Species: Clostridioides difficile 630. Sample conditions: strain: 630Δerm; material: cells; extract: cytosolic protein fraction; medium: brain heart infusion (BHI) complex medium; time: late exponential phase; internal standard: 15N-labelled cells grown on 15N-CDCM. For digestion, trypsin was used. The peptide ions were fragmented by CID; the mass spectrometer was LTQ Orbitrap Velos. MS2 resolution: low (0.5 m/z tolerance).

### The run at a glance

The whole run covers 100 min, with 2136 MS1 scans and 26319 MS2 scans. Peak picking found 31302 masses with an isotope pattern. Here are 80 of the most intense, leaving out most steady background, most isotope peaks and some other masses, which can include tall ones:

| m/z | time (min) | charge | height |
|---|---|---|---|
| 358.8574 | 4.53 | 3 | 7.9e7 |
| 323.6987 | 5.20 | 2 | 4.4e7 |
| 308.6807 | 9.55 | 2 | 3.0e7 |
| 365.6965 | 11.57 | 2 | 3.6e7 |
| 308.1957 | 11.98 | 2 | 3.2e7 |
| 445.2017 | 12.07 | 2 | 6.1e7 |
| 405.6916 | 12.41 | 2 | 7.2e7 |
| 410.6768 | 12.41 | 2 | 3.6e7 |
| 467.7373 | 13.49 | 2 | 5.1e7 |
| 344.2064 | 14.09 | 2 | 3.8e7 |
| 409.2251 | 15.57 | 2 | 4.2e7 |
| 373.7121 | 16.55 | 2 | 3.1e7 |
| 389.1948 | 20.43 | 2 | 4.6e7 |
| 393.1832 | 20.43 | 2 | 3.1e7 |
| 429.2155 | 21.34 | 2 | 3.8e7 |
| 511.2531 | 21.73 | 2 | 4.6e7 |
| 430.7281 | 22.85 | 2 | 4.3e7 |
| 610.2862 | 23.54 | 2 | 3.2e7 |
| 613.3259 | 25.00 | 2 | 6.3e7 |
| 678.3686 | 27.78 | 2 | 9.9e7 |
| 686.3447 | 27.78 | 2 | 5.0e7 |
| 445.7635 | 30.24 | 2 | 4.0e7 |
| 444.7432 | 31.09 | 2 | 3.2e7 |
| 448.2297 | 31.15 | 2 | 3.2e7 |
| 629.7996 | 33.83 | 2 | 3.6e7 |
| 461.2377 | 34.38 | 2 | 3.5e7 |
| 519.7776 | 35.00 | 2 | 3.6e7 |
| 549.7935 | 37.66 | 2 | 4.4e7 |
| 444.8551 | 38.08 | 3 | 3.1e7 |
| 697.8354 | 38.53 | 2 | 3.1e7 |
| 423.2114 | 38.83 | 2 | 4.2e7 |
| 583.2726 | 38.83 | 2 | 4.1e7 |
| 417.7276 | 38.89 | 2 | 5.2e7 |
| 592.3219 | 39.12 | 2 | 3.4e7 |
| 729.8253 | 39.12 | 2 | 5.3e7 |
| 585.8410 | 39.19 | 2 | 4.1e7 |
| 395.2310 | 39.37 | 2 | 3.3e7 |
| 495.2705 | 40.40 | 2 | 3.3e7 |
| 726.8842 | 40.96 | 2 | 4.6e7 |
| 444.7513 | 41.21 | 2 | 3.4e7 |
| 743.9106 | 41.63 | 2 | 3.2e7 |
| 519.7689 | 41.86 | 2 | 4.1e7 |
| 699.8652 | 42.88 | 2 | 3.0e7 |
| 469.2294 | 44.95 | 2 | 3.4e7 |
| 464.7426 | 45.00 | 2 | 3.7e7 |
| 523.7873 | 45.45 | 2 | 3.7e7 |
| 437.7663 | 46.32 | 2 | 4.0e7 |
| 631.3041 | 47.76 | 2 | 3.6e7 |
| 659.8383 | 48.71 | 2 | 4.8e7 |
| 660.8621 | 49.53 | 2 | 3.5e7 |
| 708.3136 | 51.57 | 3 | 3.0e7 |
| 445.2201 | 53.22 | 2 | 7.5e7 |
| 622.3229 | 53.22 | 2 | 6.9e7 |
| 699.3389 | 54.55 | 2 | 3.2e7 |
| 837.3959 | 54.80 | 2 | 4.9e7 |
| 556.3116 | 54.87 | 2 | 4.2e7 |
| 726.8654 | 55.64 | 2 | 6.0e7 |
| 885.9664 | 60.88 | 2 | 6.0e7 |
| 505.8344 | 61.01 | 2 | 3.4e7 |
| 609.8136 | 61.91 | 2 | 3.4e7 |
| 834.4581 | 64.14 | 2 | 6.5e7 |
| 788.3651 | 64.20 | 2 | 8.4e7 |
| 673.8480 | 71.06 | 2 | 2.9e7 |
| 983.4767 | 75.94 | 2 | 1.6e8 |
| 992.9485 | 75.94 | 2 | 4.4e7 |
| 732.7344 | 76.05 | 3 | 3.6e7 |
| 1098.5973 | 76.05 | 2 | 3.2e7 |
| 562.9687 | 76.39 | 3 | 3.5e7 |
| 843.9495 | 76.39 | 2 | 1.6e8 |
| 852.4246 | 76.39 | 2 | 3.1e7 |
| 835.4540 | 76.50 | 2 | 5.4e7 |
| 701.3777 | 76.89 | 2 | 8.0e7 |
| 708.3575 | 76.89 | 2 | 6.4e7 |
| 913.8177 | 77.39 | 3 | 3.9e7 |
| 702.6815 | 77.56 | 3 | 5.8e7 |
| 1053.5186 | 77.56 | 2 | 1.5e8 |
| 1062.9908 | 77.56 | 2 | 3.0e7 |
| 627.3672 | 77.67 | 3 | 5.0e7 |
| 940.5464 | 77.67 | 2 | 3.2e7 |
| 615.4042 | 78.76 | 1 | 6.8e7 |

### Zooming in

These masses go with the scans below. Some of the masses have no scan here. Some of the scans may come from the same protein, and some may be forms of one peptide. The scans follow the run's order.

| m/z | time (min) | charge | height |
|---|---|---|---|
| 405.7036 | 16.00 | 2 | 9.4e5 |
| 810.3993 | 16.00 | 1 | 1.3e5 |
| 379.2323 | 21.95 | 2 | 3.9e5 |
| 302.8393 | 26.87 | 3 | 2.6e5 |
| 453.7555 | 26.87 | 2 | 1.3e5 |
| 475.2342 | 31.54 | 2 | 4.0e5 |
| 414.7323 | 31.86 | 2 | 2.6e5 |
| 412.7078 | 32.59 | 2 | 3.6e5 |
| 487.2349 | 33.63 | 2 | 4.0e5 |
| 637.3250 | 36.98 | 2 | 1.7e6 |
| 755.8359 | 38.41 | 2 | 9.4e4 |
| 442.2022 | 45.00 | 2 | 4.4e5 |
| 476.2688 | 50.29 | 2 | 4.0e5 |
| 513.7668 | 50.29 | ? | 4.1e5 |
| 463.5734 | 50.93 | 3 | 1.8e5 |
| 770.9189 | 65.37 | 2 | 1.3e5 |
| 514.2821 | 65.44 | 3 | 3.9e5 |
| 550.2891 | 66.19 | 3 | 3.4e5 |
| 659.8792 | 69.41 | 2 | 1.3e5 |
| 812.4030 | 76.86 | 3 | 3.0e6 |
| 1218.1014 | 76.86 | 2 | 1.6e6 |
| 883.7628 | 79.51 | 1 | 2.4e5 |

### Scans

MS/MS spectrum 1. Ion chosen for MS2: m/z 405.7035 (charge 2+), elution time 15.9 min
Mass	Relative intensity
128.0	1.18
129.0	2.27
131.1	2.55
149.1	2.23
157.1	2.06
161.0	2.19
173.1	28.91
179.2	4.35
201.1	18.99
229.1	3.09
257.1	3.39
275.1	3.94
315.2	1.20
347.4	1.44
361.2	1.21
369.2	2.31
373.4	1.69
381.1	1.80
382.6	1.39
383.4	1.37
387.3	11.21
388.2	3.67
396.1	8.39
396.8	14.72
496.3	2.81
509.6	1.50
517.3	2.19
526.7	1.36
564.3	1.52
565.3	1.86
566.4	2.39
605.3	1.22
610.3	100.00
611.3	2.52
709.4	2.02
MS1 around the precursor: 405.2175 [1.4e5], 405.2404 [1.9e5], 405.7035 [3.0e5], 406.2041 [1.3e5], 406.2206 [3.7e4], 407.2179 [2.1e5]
Plausible peptides:
#1 TVNDYAK (prob. 98%)
Protein: DNA gyrase subunit B (gyrB, Q18C89)
Annotated peaks: 496.3 -> y4, 610.3 -> y5, 709.4 -> y6, 201.1 -> b2, 129.0 -> y1-18, 173.1 -> a2, 396.8 -> precursor-18(2+), 611.3 -> y5 isotope

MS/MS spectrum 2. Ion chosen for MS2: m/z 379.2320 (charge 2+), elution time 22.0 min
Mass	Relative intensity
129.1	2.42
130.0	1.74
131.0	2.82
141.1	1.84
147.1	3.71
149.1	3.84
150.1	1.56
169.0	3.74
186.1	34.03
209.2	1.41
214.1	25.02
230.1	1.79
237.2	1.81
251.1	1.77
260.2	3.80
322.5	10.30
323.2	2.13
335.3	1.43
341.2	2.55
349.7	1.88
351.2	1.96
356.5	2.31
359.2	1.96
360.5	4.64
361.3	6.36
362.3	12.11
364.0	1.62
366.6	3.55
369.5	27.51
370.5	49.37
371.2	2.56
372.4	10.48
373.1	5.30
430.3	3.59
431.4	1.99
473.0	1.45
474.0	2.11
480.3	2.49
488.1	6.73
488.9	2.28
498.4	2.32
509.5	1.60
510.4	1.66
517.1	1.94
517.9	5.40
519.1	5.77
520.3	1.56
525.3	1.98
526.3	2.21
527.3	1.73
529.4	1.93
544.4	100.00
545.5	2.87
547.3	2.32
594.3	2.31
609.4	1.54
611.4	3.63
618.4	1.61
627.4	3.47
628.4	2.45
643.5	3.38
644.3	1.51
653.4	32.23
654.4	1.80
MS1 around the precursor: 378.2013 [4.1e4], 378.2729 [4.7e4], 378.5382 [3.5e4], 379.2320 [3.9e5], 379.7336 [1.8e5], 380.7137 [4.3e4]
Plausible peptides:
#1 NVNAVLK (prob. 99%)
Protein: Cyclopropane-fatty-acyl-phospholipid synthase (cfa, Q18CS1)
Annotated peaks: 147.1 -> y1, 260.2 -> y2, 430.3 -> y4, 544.4 -> y5, 643.5 -> y6, 322.5 -> y6(2+), 214.1 -> b2, 498.4 -> b5, 611.4 -> b6, 129.1 -> y1-18, 480.3 -> b5-18, 594.3 -> b6-17, 186.1 -> a2, 370.5 -> precursor-18(2+), 545.5 -> y5 isotope, 644.3 -> y6 isotope

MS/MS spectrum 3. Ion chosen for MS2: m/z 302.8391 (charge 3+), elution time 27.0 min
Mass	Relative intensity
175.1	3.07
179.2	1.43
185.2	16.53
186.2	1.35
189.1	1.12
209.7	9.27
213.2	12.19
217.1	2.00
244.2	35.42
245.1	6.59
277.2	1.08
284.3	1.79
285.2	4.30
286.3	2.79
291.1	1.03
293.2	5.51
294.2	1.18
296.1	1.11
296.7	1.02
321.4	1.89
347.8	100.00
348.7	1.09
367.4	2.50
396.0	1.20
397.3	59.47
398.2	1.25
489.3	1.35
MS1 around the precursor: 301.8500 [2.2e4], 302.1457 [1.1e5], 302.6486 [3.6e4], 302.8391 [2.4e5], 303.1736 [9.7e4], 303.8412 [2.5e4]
Plausible peptides:
#1 IVFEDKR (prob. 99%)
Protein: DNA gyrase subunit B (gyrB, Q18C89)
Annotated peaks: 175.1 -> y1, 209.7 -> y3(2+), 347.8 -> y5(2+), 397.3 -> y6(2+), 213.2 -> b2, 285.2 -> y2-18, 185.2 -> a2

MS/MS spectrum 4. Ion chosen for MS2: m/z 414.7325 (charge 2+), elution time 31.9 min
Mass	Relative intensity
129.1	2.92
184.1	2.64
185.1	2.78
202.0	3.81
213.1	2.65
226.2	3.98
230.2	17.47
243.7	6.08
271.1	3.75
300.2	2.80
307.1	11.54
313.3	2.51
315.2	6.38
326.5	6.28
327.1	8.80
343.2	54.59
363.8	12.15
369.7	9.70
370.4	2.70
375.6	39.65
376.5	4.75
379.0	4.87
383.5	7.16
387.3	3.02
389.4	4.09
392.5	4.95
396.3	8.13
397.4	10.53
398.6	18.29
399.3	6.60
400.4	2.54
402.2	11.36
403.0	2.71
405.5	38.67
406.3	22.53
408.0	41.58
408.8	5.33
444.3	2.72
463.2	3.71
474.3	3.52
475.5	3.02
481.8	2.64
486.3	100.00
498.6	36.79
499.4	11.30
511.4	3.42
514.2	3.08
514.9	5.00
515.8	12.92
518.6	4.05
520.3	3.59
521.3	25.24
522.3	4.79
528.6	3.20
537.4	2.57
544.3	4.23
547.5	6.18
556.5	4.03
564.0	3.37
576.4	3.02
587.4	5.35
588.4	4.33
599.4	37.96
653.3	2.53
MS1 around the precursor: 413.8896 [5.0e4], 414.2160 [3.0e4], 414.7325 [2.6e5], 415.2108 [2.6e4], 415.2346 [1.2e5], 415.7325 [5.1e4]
Plausible peptides:
#1 NDLPLTR (prob. 70%)
#2 something else (prob. 30%)
Protein: Cyclopropane-fatty-acyl-phospholipid synthase (cfa, Q18CS1), if the peptide is right
Annotated peaks: 389.4 -> y3, 486.3 -> y4, 599.4 -> y5, 230.2 -> b2, 343.2 -> b3, 213.1 -> b2-17, 202.0 -> a2, 315.2 -> a3, 405.5 -> precursor-18(2+)

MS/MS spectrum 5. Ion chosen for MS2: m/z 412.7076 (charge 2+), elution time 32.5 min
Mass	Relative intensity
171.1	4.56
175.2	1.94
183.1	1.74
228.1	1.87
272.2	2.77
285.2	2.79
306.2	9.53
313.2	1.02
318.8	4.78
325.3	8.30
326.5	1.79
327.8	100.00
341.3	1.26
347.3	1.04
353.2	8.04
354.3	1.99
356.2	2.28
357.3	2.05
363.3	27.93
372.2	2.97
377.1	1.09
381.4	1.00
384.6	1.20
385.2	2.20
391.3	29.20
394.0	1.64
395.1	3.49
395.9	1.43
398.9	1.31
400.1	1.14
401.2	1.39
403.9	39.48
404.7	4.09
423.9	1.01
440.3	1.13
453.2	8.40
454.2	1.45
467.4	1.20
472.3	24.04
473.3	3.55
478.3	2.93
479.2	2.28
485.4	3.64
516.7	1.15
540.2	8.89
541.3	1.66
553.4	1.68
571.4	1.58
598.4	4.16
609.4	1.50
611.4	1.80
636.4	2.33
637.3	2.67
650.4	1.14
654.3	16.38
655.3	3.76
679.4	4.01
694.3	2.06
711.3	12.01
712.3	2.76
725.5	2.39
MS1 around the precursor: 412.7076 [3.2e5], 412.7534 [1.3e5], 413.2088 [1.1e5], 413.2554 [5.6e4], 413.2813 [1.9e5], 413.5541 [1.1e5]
Plausible peptides:
#1 LGNSFMR (prob. 99%)
Protein: DNA gyrase subunit B (gyrB, Q18C89)
Annotated peaks: 306.2 -> y2, 453.2 -> y3, 540.2 -> y4, 654.3 -> y5, 327.8 -> y5(2+), 711.3 -> y6, 356.2 -> y6(2+), 171.1 -> b2, 285.2 -> b3, 372.2 -> b4, 637.3 -> y5-17, 694.3 -> y6-17, 403.9 -> precursor-18(2+), 454.2 -> y3 isotope, 541.3 -> y4 isotope, 655.3 -> y5 isotope, 712.3 -> y6 isotope

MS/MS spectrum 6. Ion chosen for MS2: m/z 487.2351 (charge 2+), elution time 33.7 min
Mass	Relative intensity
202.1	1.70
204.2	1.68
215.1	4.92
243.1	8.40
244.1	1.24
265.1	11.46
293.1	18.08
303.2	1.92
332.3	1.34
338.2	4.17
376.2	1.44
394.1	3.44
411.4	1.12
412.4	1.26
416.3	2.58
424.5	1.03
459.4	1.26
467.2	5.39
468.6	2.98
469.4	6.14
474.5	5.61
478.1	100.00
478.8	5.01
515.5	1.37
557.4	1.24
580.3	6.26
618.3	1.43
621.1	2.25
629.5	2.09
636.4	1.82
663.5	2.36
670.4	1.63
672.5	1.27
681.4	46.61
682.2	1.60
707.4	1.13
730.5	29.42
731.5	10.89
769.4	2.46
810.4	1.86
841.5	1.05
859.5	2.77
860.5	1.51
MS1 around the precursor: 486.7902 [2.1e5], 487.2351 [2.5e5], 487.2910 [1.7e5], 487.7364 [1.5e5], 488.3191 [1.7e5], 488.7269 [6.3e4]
Plausible peptides:
#1 YETLEYR (prob. 99%)
Protein: DNA gyrase subunit B (gyrB, Q18C89)
Annotated peaks: 338.2 -> y2, 467.2 -> y3, 580.3 -> y4, 681.4 -> y5, 293.1 -> b2, 394.1 -> b3, 663.5 -> y5-18, 265.1 -> a2, 478.1 -> precursor-18(2+), 682.2 -> y5 isotope

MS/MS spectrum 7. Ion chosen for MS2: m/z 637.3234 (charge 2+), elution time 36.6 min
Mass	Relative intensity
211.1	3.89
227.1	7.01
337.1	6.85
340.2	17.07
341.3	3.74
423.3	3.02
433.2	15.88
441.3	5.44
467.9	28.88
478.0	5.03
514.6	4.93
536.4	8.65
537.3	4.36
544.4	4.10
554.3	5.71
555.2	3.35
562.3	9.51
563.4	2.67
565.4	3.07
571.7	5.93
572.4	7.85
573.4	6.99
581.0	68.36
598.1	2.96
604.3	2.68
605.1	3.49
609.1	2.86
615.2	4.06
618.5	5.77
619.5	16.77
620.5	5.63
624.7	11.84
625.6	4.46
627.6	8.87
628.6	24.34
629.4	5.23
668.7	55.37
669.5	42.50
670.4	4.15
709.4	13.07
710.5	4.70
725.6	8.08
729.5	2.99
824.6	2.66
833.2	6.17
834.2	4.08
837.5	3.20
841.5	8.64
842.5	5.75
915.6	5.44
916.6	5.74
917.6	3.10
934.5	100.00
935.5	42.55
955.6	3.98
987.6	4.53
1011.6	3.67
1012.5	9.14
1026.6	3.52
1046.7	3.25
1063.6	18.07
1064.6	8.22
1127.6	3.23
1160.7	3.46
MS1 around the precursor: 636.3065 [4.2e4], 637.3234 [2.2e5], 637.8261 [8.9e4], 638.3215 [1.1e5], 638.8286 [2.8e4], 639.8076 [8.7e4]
Plausible peptides:
#1 LPEPQFEGQTK (prob. 99%)
Protein: DNA gyrase subunit B (gyrB, Q18C89)
Annotated peaks: 433.2 -> y4, 562.3 -> y5, 709.4 -> y6, 837.5 -> y7, 934.5 -> y8, 467.9 -> y8(2+), 1063.6 -> y9, 1160.7 -> y10, 581.0 -> y10(2+), 211.1 -> b2, 340.2 -> b3, 565.4 -> b5, 841.5 -> b7, 1026.6 -> b9, 1127.6 -> b10, 544.4 -> y5-18, 916.6 -> y8-18, 628.6 -> precursor-18(2+), 563.4 -> y5 isotope, 710.5 -> y6 isotope, 842.5 -> b7 isotope, 935.5 -> y8 isotope, 1064.6 -> y9 isotope

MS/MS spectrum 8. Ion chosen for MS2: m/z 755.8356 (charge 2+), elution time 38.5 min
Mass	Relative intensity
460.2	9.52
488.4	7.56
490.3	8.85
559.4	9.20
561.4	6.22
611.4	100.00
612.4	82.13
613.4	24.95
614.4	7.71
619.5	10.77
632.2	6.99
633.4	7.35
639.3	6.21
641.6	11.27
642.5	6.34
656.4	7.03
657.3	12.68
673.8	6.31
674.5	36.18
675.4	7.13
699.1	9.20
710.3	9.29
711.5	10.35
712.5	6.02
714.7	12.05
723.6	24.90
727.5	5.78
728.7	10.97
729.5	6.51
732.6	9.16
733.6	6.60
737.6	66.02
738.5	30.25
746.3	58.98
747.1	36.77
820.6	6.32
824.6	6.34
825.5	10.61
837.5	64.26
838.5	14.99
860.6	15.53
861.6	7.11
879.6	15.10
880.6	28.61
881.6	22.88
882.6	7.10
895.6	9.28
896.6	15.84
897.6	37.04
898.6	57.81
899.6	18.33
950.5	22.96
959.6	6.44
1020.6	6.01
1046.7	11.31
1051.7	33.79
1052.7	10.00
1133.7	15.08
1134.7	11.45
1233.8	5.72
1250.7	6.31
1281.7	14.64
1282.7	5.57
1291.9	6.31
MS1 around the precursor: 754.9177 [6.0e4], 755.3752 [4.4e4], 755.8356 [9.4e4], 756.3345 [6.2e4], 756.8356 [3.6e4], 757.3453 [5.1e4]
Plausible peptides:
#1 NDN(deam)DTLYDAQVNK (prob. 90%)
#2 N(deam)DNDTLYDAQVNK (prob. 5%)
The site of the modification is ambiguous.
Protein: Cyclopropane-fatty-acyl-phospholipid synthase (cfa, Q18CS1)
Annotated peaks, assuming the first: 488.4 -> y4, 559.4 -> y5, 674.5 -> y6, 837.5 -> y7, 950.5 -> y8, 1051.7 -> y9, 1281.7 -> y11, 641.6 -> y11(2+), 699.1 -> y12(2+), 460.2 -> b4, 561.4 -> b5, 1250.7 -> b11, 1233.8 -> b11-17, 675.4 -> y6 isotope, 838.5 -> y7 isotope, 1052.7 -> y9 isotope, 1282.7 -> y11 isotope

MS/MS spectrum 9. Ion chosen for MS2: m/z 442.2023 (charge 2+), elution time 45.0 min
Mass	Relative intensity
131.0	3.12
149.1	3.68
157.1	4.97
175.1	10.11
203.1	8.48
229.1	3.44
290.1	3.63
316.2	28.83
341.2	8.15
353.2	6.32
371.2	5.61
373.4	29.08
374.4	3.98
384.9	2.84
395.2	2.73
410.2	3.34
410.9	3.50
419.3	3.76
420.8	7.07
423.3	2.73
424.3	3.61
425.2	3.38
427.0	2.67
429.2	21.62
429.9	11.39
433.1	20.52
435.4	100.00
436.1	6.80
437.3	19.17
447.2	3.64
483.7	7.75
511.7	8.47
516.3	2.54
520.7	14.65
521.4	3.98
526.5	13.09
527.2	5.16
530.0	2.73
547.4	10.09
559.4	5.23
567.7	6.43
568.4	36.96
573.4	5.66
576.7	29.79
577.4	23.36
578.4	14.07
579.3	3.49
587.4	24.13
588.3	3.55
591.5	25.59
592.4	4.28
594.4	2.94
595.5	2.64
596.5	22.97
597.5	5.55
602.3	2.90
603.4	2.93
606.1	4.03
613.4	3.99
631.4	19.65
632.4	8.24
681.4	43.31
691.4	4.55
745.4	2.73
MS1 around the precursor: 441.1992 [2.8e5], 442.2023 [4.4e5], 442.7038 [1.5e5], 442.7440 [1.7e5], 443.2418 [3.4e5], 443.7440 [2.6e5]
Plausible peptides:
#1 SDLMFDR (prob. 99%)
Protein: Cyclopropane-fatty-acyl-phospholipid synthase (cfa, Q18CS1)
Annotated peaks: 290.1 -> y2, 437.3 -> y3, 568.4 -> y4, 681.4 -> y5, 341.2 -> y5(2+), 203.1 -> b2, 316.2 -> b3, 447.2 -> b4, 594.4 -> b5, 429.2 -> b4-18, 691.4 -> b6-18, 175.1 -> a2 or y1, 433.1 -> precursor-18(2+)

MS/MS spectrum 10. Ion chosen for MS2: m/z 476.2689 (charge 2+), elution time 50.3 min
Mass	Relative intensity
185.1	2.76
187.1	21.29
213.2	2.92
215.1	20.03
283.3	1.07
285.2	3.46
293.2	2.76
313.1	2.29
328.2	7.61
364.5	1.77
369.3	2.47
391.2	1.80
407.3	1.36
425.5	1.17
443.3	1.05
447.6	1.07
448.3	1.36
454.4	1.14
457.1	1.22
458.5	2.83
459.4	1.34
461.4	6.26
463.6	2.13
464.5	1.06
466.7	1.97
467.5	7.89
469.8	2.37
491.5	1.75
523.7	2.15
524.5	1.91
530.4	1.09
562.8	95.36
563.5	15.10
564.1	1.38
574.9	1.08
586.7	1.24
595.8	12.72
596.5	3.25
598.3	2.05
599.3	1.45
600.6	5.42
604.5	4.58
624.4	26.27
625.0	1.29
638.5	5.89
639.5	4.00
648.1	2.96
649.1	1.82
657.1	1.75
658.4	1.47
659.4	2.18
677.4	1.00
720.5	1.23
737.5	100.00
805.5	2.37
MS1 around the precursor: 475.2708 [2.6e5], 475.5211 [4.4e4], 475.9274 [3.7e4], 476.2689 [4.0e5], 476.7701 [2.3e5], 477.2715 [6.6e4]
Plausible peptides:
#1 TLLYWQK (prob. 99%)
Protein: Cyclopropane-fatty-acyl-phospholipid synthase (cfa, Q18CS1)
Annotated peaks: 461.4 -> y3, 624.4 -> y4, 737.5 -> y5, 369.3 -> y5(2+), 215.1 -> b2, 328.2 -> b3, 805.5 -> b6, 659.4 -> b5-18, 187.1 -> a2, 467.5 -> precursor-18(2+)

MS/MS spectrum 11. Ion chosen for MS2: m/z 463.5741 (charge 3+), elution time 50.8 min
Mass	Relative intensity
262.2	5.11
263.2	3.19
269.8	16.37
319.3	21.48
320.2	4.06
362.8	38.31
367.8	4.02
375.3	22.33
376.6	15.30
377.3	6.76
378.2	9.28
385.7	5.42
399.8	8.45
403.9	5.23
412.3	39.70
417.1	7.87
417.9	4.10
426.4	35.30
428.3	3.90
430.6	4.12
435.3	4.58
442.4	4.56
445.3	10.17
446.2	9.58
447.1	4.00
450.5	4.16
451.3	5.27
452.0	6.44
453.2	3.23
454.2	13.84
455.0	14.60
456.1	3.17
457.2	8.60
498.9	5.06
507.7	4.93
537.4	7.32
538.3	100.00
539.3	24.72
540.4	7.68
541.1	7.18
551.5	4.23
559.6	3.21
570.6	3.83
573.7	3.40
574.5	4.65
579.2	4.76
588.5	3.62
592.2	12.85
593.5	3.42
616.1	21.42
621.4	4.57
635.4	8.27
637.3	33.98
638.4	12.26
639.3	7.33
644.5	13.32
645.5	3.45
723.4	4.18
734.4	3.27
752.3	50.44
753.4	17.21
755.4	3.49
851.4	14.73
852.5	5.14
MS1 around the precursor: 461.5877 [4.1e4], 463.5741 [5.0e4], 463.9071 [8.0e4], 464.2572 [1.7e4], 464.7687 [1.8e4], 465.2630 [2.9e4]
Plausible peptides:
#1 TGIHDDIVYIDK (prob. 99%)
Protein: DNA gyrase subunit B (gyrB, Q18C89)
Annotated peaks: 262.2 -> y2, 375.3 -> y3, 538.3 -> y4, 269.8 -> y4(2+), 637.3 -> y5, 319.3 -> y5(2+), 616.1 -> y10(2+), 644.5 -> y11(2+), 752.3 -> b7, 376.6 -> b7(2+), 851.4 -> b8, 426.4 -> b8(2+), 507.7 -> b9(2+), 635.4 -> y11-18(2+), 734.4 -> b7-18, 539.3 -> y4 isotope, 638.4 -> y5 isotope, 753.4 -> b7 isotope, 852.5 -> b8 isotope

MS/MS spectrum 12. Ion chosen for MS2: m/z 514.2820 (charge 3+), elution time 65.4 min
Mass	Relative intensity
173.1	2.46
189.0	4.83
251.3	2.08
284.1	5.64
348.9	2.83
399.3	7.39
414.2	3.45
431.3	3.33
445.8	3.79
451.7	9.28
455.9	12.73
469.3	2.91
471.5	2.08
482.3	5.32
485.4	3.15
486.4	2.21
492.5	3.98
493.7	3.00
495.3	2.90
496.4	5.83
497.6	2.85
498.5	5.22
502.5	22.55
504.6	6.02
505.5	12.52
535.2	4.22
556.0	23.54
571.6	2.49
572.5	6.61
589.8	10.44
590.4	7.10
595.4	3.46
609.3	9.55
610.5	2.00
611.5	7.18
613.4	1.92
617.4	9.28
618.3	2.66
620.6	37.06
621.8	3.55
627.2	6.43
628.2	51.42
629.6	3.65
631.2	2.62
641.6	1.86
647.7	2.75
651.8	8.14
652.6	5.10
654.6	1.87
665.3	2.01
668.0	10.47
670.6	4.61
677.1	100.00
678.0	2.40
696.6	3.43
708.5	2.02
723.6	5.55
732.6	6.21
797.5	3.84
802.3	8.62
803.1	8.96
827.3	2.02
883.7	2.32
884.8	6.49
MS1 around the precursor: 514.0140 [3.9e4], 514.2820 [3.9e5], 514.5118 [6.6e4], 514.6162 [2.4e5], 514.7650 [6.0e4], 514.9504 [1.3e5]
Plausible peptides:
#1 STLETVLTNLHAGGK (prob. 99%)
Protein: DNA gyrase subunit B (gyrB, Q18C89)
Annotated peaks: 469.3 -> y5, 348.9 -> y7(2+), 797.5 -> y8, 399.3 -> y8(2+), 455.9 -> y9(2+), 505.5 -> y10(2+), 556.0 -> y11(2+), 620.6 -> y12(2+), 677.1 -> y13(2+), 451.7 -> y13(3+), 189.0 -> b2, 431.3 -> b4, 631.2 -> b6, 668.0 -> y13-18(2+), 284.1 -> b3-18

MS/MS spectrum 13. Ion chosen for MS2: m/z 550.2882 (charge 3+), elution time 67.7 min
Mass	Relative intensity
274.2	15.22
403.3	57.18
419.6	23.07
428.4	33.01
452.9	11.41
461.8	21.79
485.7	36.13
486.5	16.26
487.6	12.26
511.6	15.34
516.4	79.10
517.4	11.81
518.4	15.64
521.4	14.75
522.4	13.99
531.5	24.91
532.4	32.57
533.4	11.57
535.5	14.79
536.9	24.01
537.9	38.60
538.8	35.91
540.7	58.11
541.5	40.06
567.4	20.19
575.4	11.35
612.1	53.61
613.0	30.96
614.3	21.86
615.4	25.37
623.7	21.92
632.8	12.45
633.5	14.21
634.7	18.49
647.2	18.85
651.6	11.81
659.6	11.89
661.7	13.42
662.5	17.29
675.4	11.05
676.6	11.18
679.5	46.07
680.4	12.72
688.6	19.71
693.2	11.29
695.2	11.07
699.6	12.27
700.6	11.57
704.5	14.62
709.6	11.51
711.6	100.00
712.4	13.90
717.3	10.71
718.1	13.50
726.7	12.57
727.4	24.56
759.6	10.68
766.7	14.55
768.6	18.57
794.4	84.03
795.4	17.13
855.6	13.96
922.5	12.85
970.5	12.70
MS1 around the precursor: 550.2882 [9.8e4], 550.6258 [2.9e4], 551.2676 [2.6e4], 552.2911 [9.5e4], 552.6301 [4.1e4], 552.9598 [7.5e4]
Plausible peptides:
#1 IKEENLQDYLEVR (prob. 99%)
Protein: Cyclopropane-fatty-acyl-phospholipid synthase (cfa, Q18CS1)
Annotated peaks: 274.2 -> y2, 403.3 -> y3, 516.4 -> y4, 679.5 -> y5, 794.4 -> y6, 922.5 -> y7, 461.8 -> y7(2+), 518.4 -> y8(2+), 575.4 -> y9(2+), 704.5 -> y11(2+), 768.6 -> y12(2+), 614.3 -> b5, 727.4 -> b6, 855.6 -> b7, 428.4 -> b7(2+), 970.5 -> b8, 485.7 -> b8(2+), 567.4 -> b9(2+), 688.6 -> b11(2+), 517.4 -> y4 isotope, 680.4 -> y5 isotope, 795.4 -> y6 isotope

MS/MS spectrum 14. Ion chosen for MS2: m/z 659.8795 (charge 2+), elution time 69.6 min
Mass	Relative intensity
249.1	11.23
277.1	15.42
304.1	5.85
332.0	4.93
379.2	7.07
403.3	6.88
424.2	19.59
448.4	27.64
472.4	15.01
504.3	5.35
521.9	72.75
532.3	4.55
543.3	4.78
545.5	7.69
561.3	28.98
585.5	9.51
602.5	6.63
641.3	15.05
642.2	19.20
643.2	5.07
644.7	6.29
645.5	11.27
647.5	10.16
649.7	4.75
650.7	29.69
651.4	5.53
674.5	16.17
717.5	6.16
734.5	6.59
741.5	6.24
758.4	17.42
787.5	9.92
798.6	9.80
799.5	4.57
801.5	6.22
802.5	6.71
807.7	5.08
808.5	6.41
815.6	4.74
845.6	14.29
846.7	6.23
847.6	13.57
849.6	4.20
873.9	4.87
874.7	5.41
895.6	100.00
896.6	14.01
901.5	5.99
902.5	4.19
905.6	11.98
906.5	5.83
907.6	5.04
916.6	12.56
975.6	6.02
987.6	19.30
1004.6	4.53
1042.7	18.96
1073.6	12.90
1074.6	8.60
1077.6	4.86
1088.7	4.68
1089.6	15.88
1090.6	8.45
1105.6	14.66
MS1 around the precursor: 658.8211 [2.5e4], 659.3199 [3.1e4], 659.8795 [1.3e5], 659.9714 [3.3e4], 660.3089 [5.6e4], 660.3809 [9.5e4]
Plausible peptides:
#1 YIFPGGVIPSLR (prob. 95%)
Protein: Cyclopropane-fatty-acyl-phospholipid synthase (cfa, Q18CS1)
Annotated peaks: 472.4 -> y4, 585.5 -> y5, 741.5 -> y7, 798.6 -> y8, 895.6 -> y9, 448.4 -> y9(2+), 1042.7 -> y10, 521.9 -> y10(2+), 277.1 -> b2, 424.2 -> b3, 734.5 -> b7, 847.6 -> b8, 504.3 -> b4-17, 561.3 -> b5-17, 249.1 -> a2, 916.6 -> a9, 650.7 -> precursor-18(2+), 799.5 -> y8 isotope, 896.6 -> y9 isotope

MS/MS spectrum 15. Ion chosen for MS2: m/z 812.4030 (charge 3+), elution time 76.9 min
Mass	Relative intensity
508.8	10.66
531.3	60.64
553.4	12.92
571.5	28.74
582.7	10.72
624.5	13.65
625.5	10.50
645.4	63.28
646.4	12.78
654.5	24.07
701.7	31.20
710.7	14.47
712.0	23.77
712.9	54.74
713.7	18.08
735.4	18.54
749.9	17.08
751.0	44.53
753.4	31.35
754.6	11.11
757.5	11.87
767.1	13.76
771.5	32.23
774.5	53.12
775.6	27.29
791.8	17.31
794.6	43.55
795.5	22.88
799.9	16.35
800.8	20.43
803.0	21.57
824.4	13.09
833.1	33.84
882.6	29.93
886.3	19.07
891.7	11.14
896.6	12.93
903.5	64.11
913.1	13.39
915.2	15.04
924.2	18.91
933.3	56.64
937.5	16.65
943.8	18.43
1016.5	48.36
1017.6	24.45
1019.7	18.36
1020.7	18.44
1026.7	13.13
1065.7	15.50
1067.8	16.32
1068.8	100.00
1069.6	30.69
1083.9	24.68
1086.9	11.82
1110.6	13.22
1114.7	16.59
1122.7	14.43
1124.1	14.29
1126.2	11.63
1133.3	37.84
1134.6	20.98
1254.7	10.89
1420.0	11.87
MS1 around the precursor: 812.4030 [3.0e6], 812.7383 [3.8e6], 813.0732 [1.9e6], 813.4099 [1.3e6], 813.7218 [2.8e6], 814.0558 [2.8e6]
Plausible peptides:
#1 GIVDSVTVDELGSFLEENPSTAR (prob. 99%)
Protein: DNA gyrase subunit B (gyrB, Q18C89)
Annotated peaks: 531.3 -> y5, 645.4 -> y6, 774.5 -> y7, 903.5 -> y8, 1016.5 -> y9, 833.1 -> y15(2+), 882.6 -> y16(2+), 933.3 -> y17(2+), 1083.9 -> y20(2+), 1133.3 -> y21(2+), 571.5 -> b6, 771.5 -> b8, 924.2 -> y17-18(2+), 553.4 -> b6-18, 1254.7 -> b13-18, 701.7 -> b14-18(2+), 654.5 -> y12(2+) or b7-18, 710.7 -> b14(2+) or y13(2+), 646.4 -> y6 isotope, 1017.6 -> y9 isotope

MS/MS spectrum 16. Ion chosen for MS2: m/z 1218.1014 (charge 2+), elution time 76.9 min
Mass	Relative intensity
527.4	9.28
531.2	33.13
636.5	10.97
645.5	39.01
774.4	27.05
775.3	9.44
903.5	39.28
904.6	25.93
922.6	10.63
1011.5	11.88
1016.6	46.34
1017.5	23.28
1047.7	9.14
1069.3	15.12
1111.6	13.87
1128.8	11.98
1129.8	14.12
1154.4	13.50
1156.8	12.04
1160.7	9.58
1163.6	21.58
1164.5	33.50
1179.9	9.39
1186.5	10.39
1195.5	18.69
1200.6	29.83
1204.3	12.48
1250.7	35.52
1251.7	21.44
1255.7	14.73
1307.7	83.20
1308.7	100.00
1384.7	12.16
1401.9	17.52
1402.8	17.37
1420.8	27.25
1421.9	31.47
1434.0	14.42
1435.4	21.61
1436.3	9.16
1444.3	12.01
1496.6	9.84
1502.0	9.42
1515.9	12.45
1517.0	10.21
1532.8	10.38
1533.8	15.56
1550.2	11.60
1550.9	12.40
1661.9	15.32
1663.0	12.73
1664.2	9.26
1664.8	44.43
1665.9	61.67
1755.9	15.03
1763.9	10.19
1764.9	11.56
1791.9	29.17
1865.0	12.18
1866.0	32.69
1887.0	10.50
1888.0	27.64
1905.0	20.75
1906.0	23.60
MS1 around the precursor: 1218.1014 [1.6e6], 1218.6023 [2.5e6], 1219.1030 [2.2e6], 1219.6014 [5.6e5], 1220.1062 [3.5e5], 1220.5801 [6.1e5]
The same neutral mass as scan 15, at another charge and at about the same time. Recurring here: that scan's y5, y6, y7, y8 and y9.
Plausible peptides:
#1 GIVDSVTVDELGSFLEENPSTAR (prob. 99%)
Protein: DNA gyrase subunit B (gyrB, Q18C89)
Annotated peaks: 531.2 -> y5, 645.5 -> y6, 774.4 -> y7, 903.5 -> y8, 1016.6 -> y9, 1163.6 -> y10, 1250.7 -> y11, 1307.7 -> y12, 1420.8 -> y13, 1664.8 -> y15, 1763.9 -> y16, 1865.0 -> y17, 1532.8 -> b15, 1661.9 -> b16, 1905.0 -> b18, 1887.0 -> b18-18, 1888.0 -> b18-17, 775.3 -> y7 isotope, 904.6 -> y8 isotope, 1017.5 -> y9 isotope, 1251.7 -> y11 isotope, 1663.0 -> b16 isotope, 1764.9 -> y16 isotope, 1906.0 -> b18 isotope

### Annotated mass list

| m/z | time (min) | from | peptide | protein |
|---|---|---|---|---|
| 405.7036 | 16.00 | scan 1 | TVNDYAK | gyrB |
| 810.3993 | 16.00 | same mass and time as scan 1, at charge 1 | TVNDYAK | gyrB |
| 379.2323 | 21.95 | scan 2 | NVNAVLK | cfa |
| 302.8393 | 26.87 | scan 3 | IVFEDKR | gyrB |
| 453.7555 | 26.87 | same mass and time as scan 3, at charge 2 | IVFEDKR | gyrB |
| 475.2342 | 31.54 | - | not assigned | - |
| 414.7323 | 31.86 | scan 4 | NDLPLTR (uncertain) | cfa, if the peptide is right |
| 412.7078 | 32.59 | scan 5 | LGNSFMR | gyrB |
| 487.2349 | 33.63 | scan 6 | YETLEYR | gyrB |
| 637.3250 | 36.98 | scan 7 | LPEPQFEGQTK | gyrB |
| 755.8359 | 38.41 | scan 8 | NDN(deam)DTLYDAQVNK (site uncertain) | cfa |
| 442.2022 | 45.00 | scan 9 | SDLMFDR | cfa |
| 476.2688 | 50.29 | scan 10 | TLLYWQK | cfa |
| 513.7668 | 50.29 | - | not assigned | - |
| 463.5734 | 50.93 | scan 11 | TGIHDDIVYIDK | gyrB |
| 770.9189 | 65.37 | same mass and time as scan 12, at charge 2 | STLETVLTNLHAGGK | gyrB |
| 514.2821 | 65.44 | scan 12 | STLETVLTNLHAGGK | gyrB |
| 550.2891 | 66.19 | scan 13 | IKEENLQDYLEVR | cfa |
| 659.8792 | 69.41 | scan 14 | YIFPGGVIPSLR | cfa |
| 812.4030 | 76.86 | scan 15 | GIVDSVTVDELGSFLEENPSTAR | gyrB |
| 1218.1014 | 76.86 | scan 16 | GIVDSVTVDELGSFLEENPSTAR | gyrB |
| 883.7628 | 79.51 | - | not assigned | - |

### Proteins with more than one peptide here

- Scans 1, 3, 5, 6, 7, 11, 12, 15 and 16: 8 peptides of DNA gyrase subunit B (gyrB, Q18C89). These scans cover residues 88-102, 182-188, 201-207, 234-245, 292-298, 327-337 and 340-369 of its 633 residues.
- Scans 2, 8, 9, 10, 13 and 14: 6 peptides of Cyclopropane-fatty-acyl-phospholipid synthase (cfa, Q18CS1). These scans cover residues 141-153, 208-220, 230-236, 257-263, 288-299 and 325-331 of its 395 residues. Scan 4 may belong here too.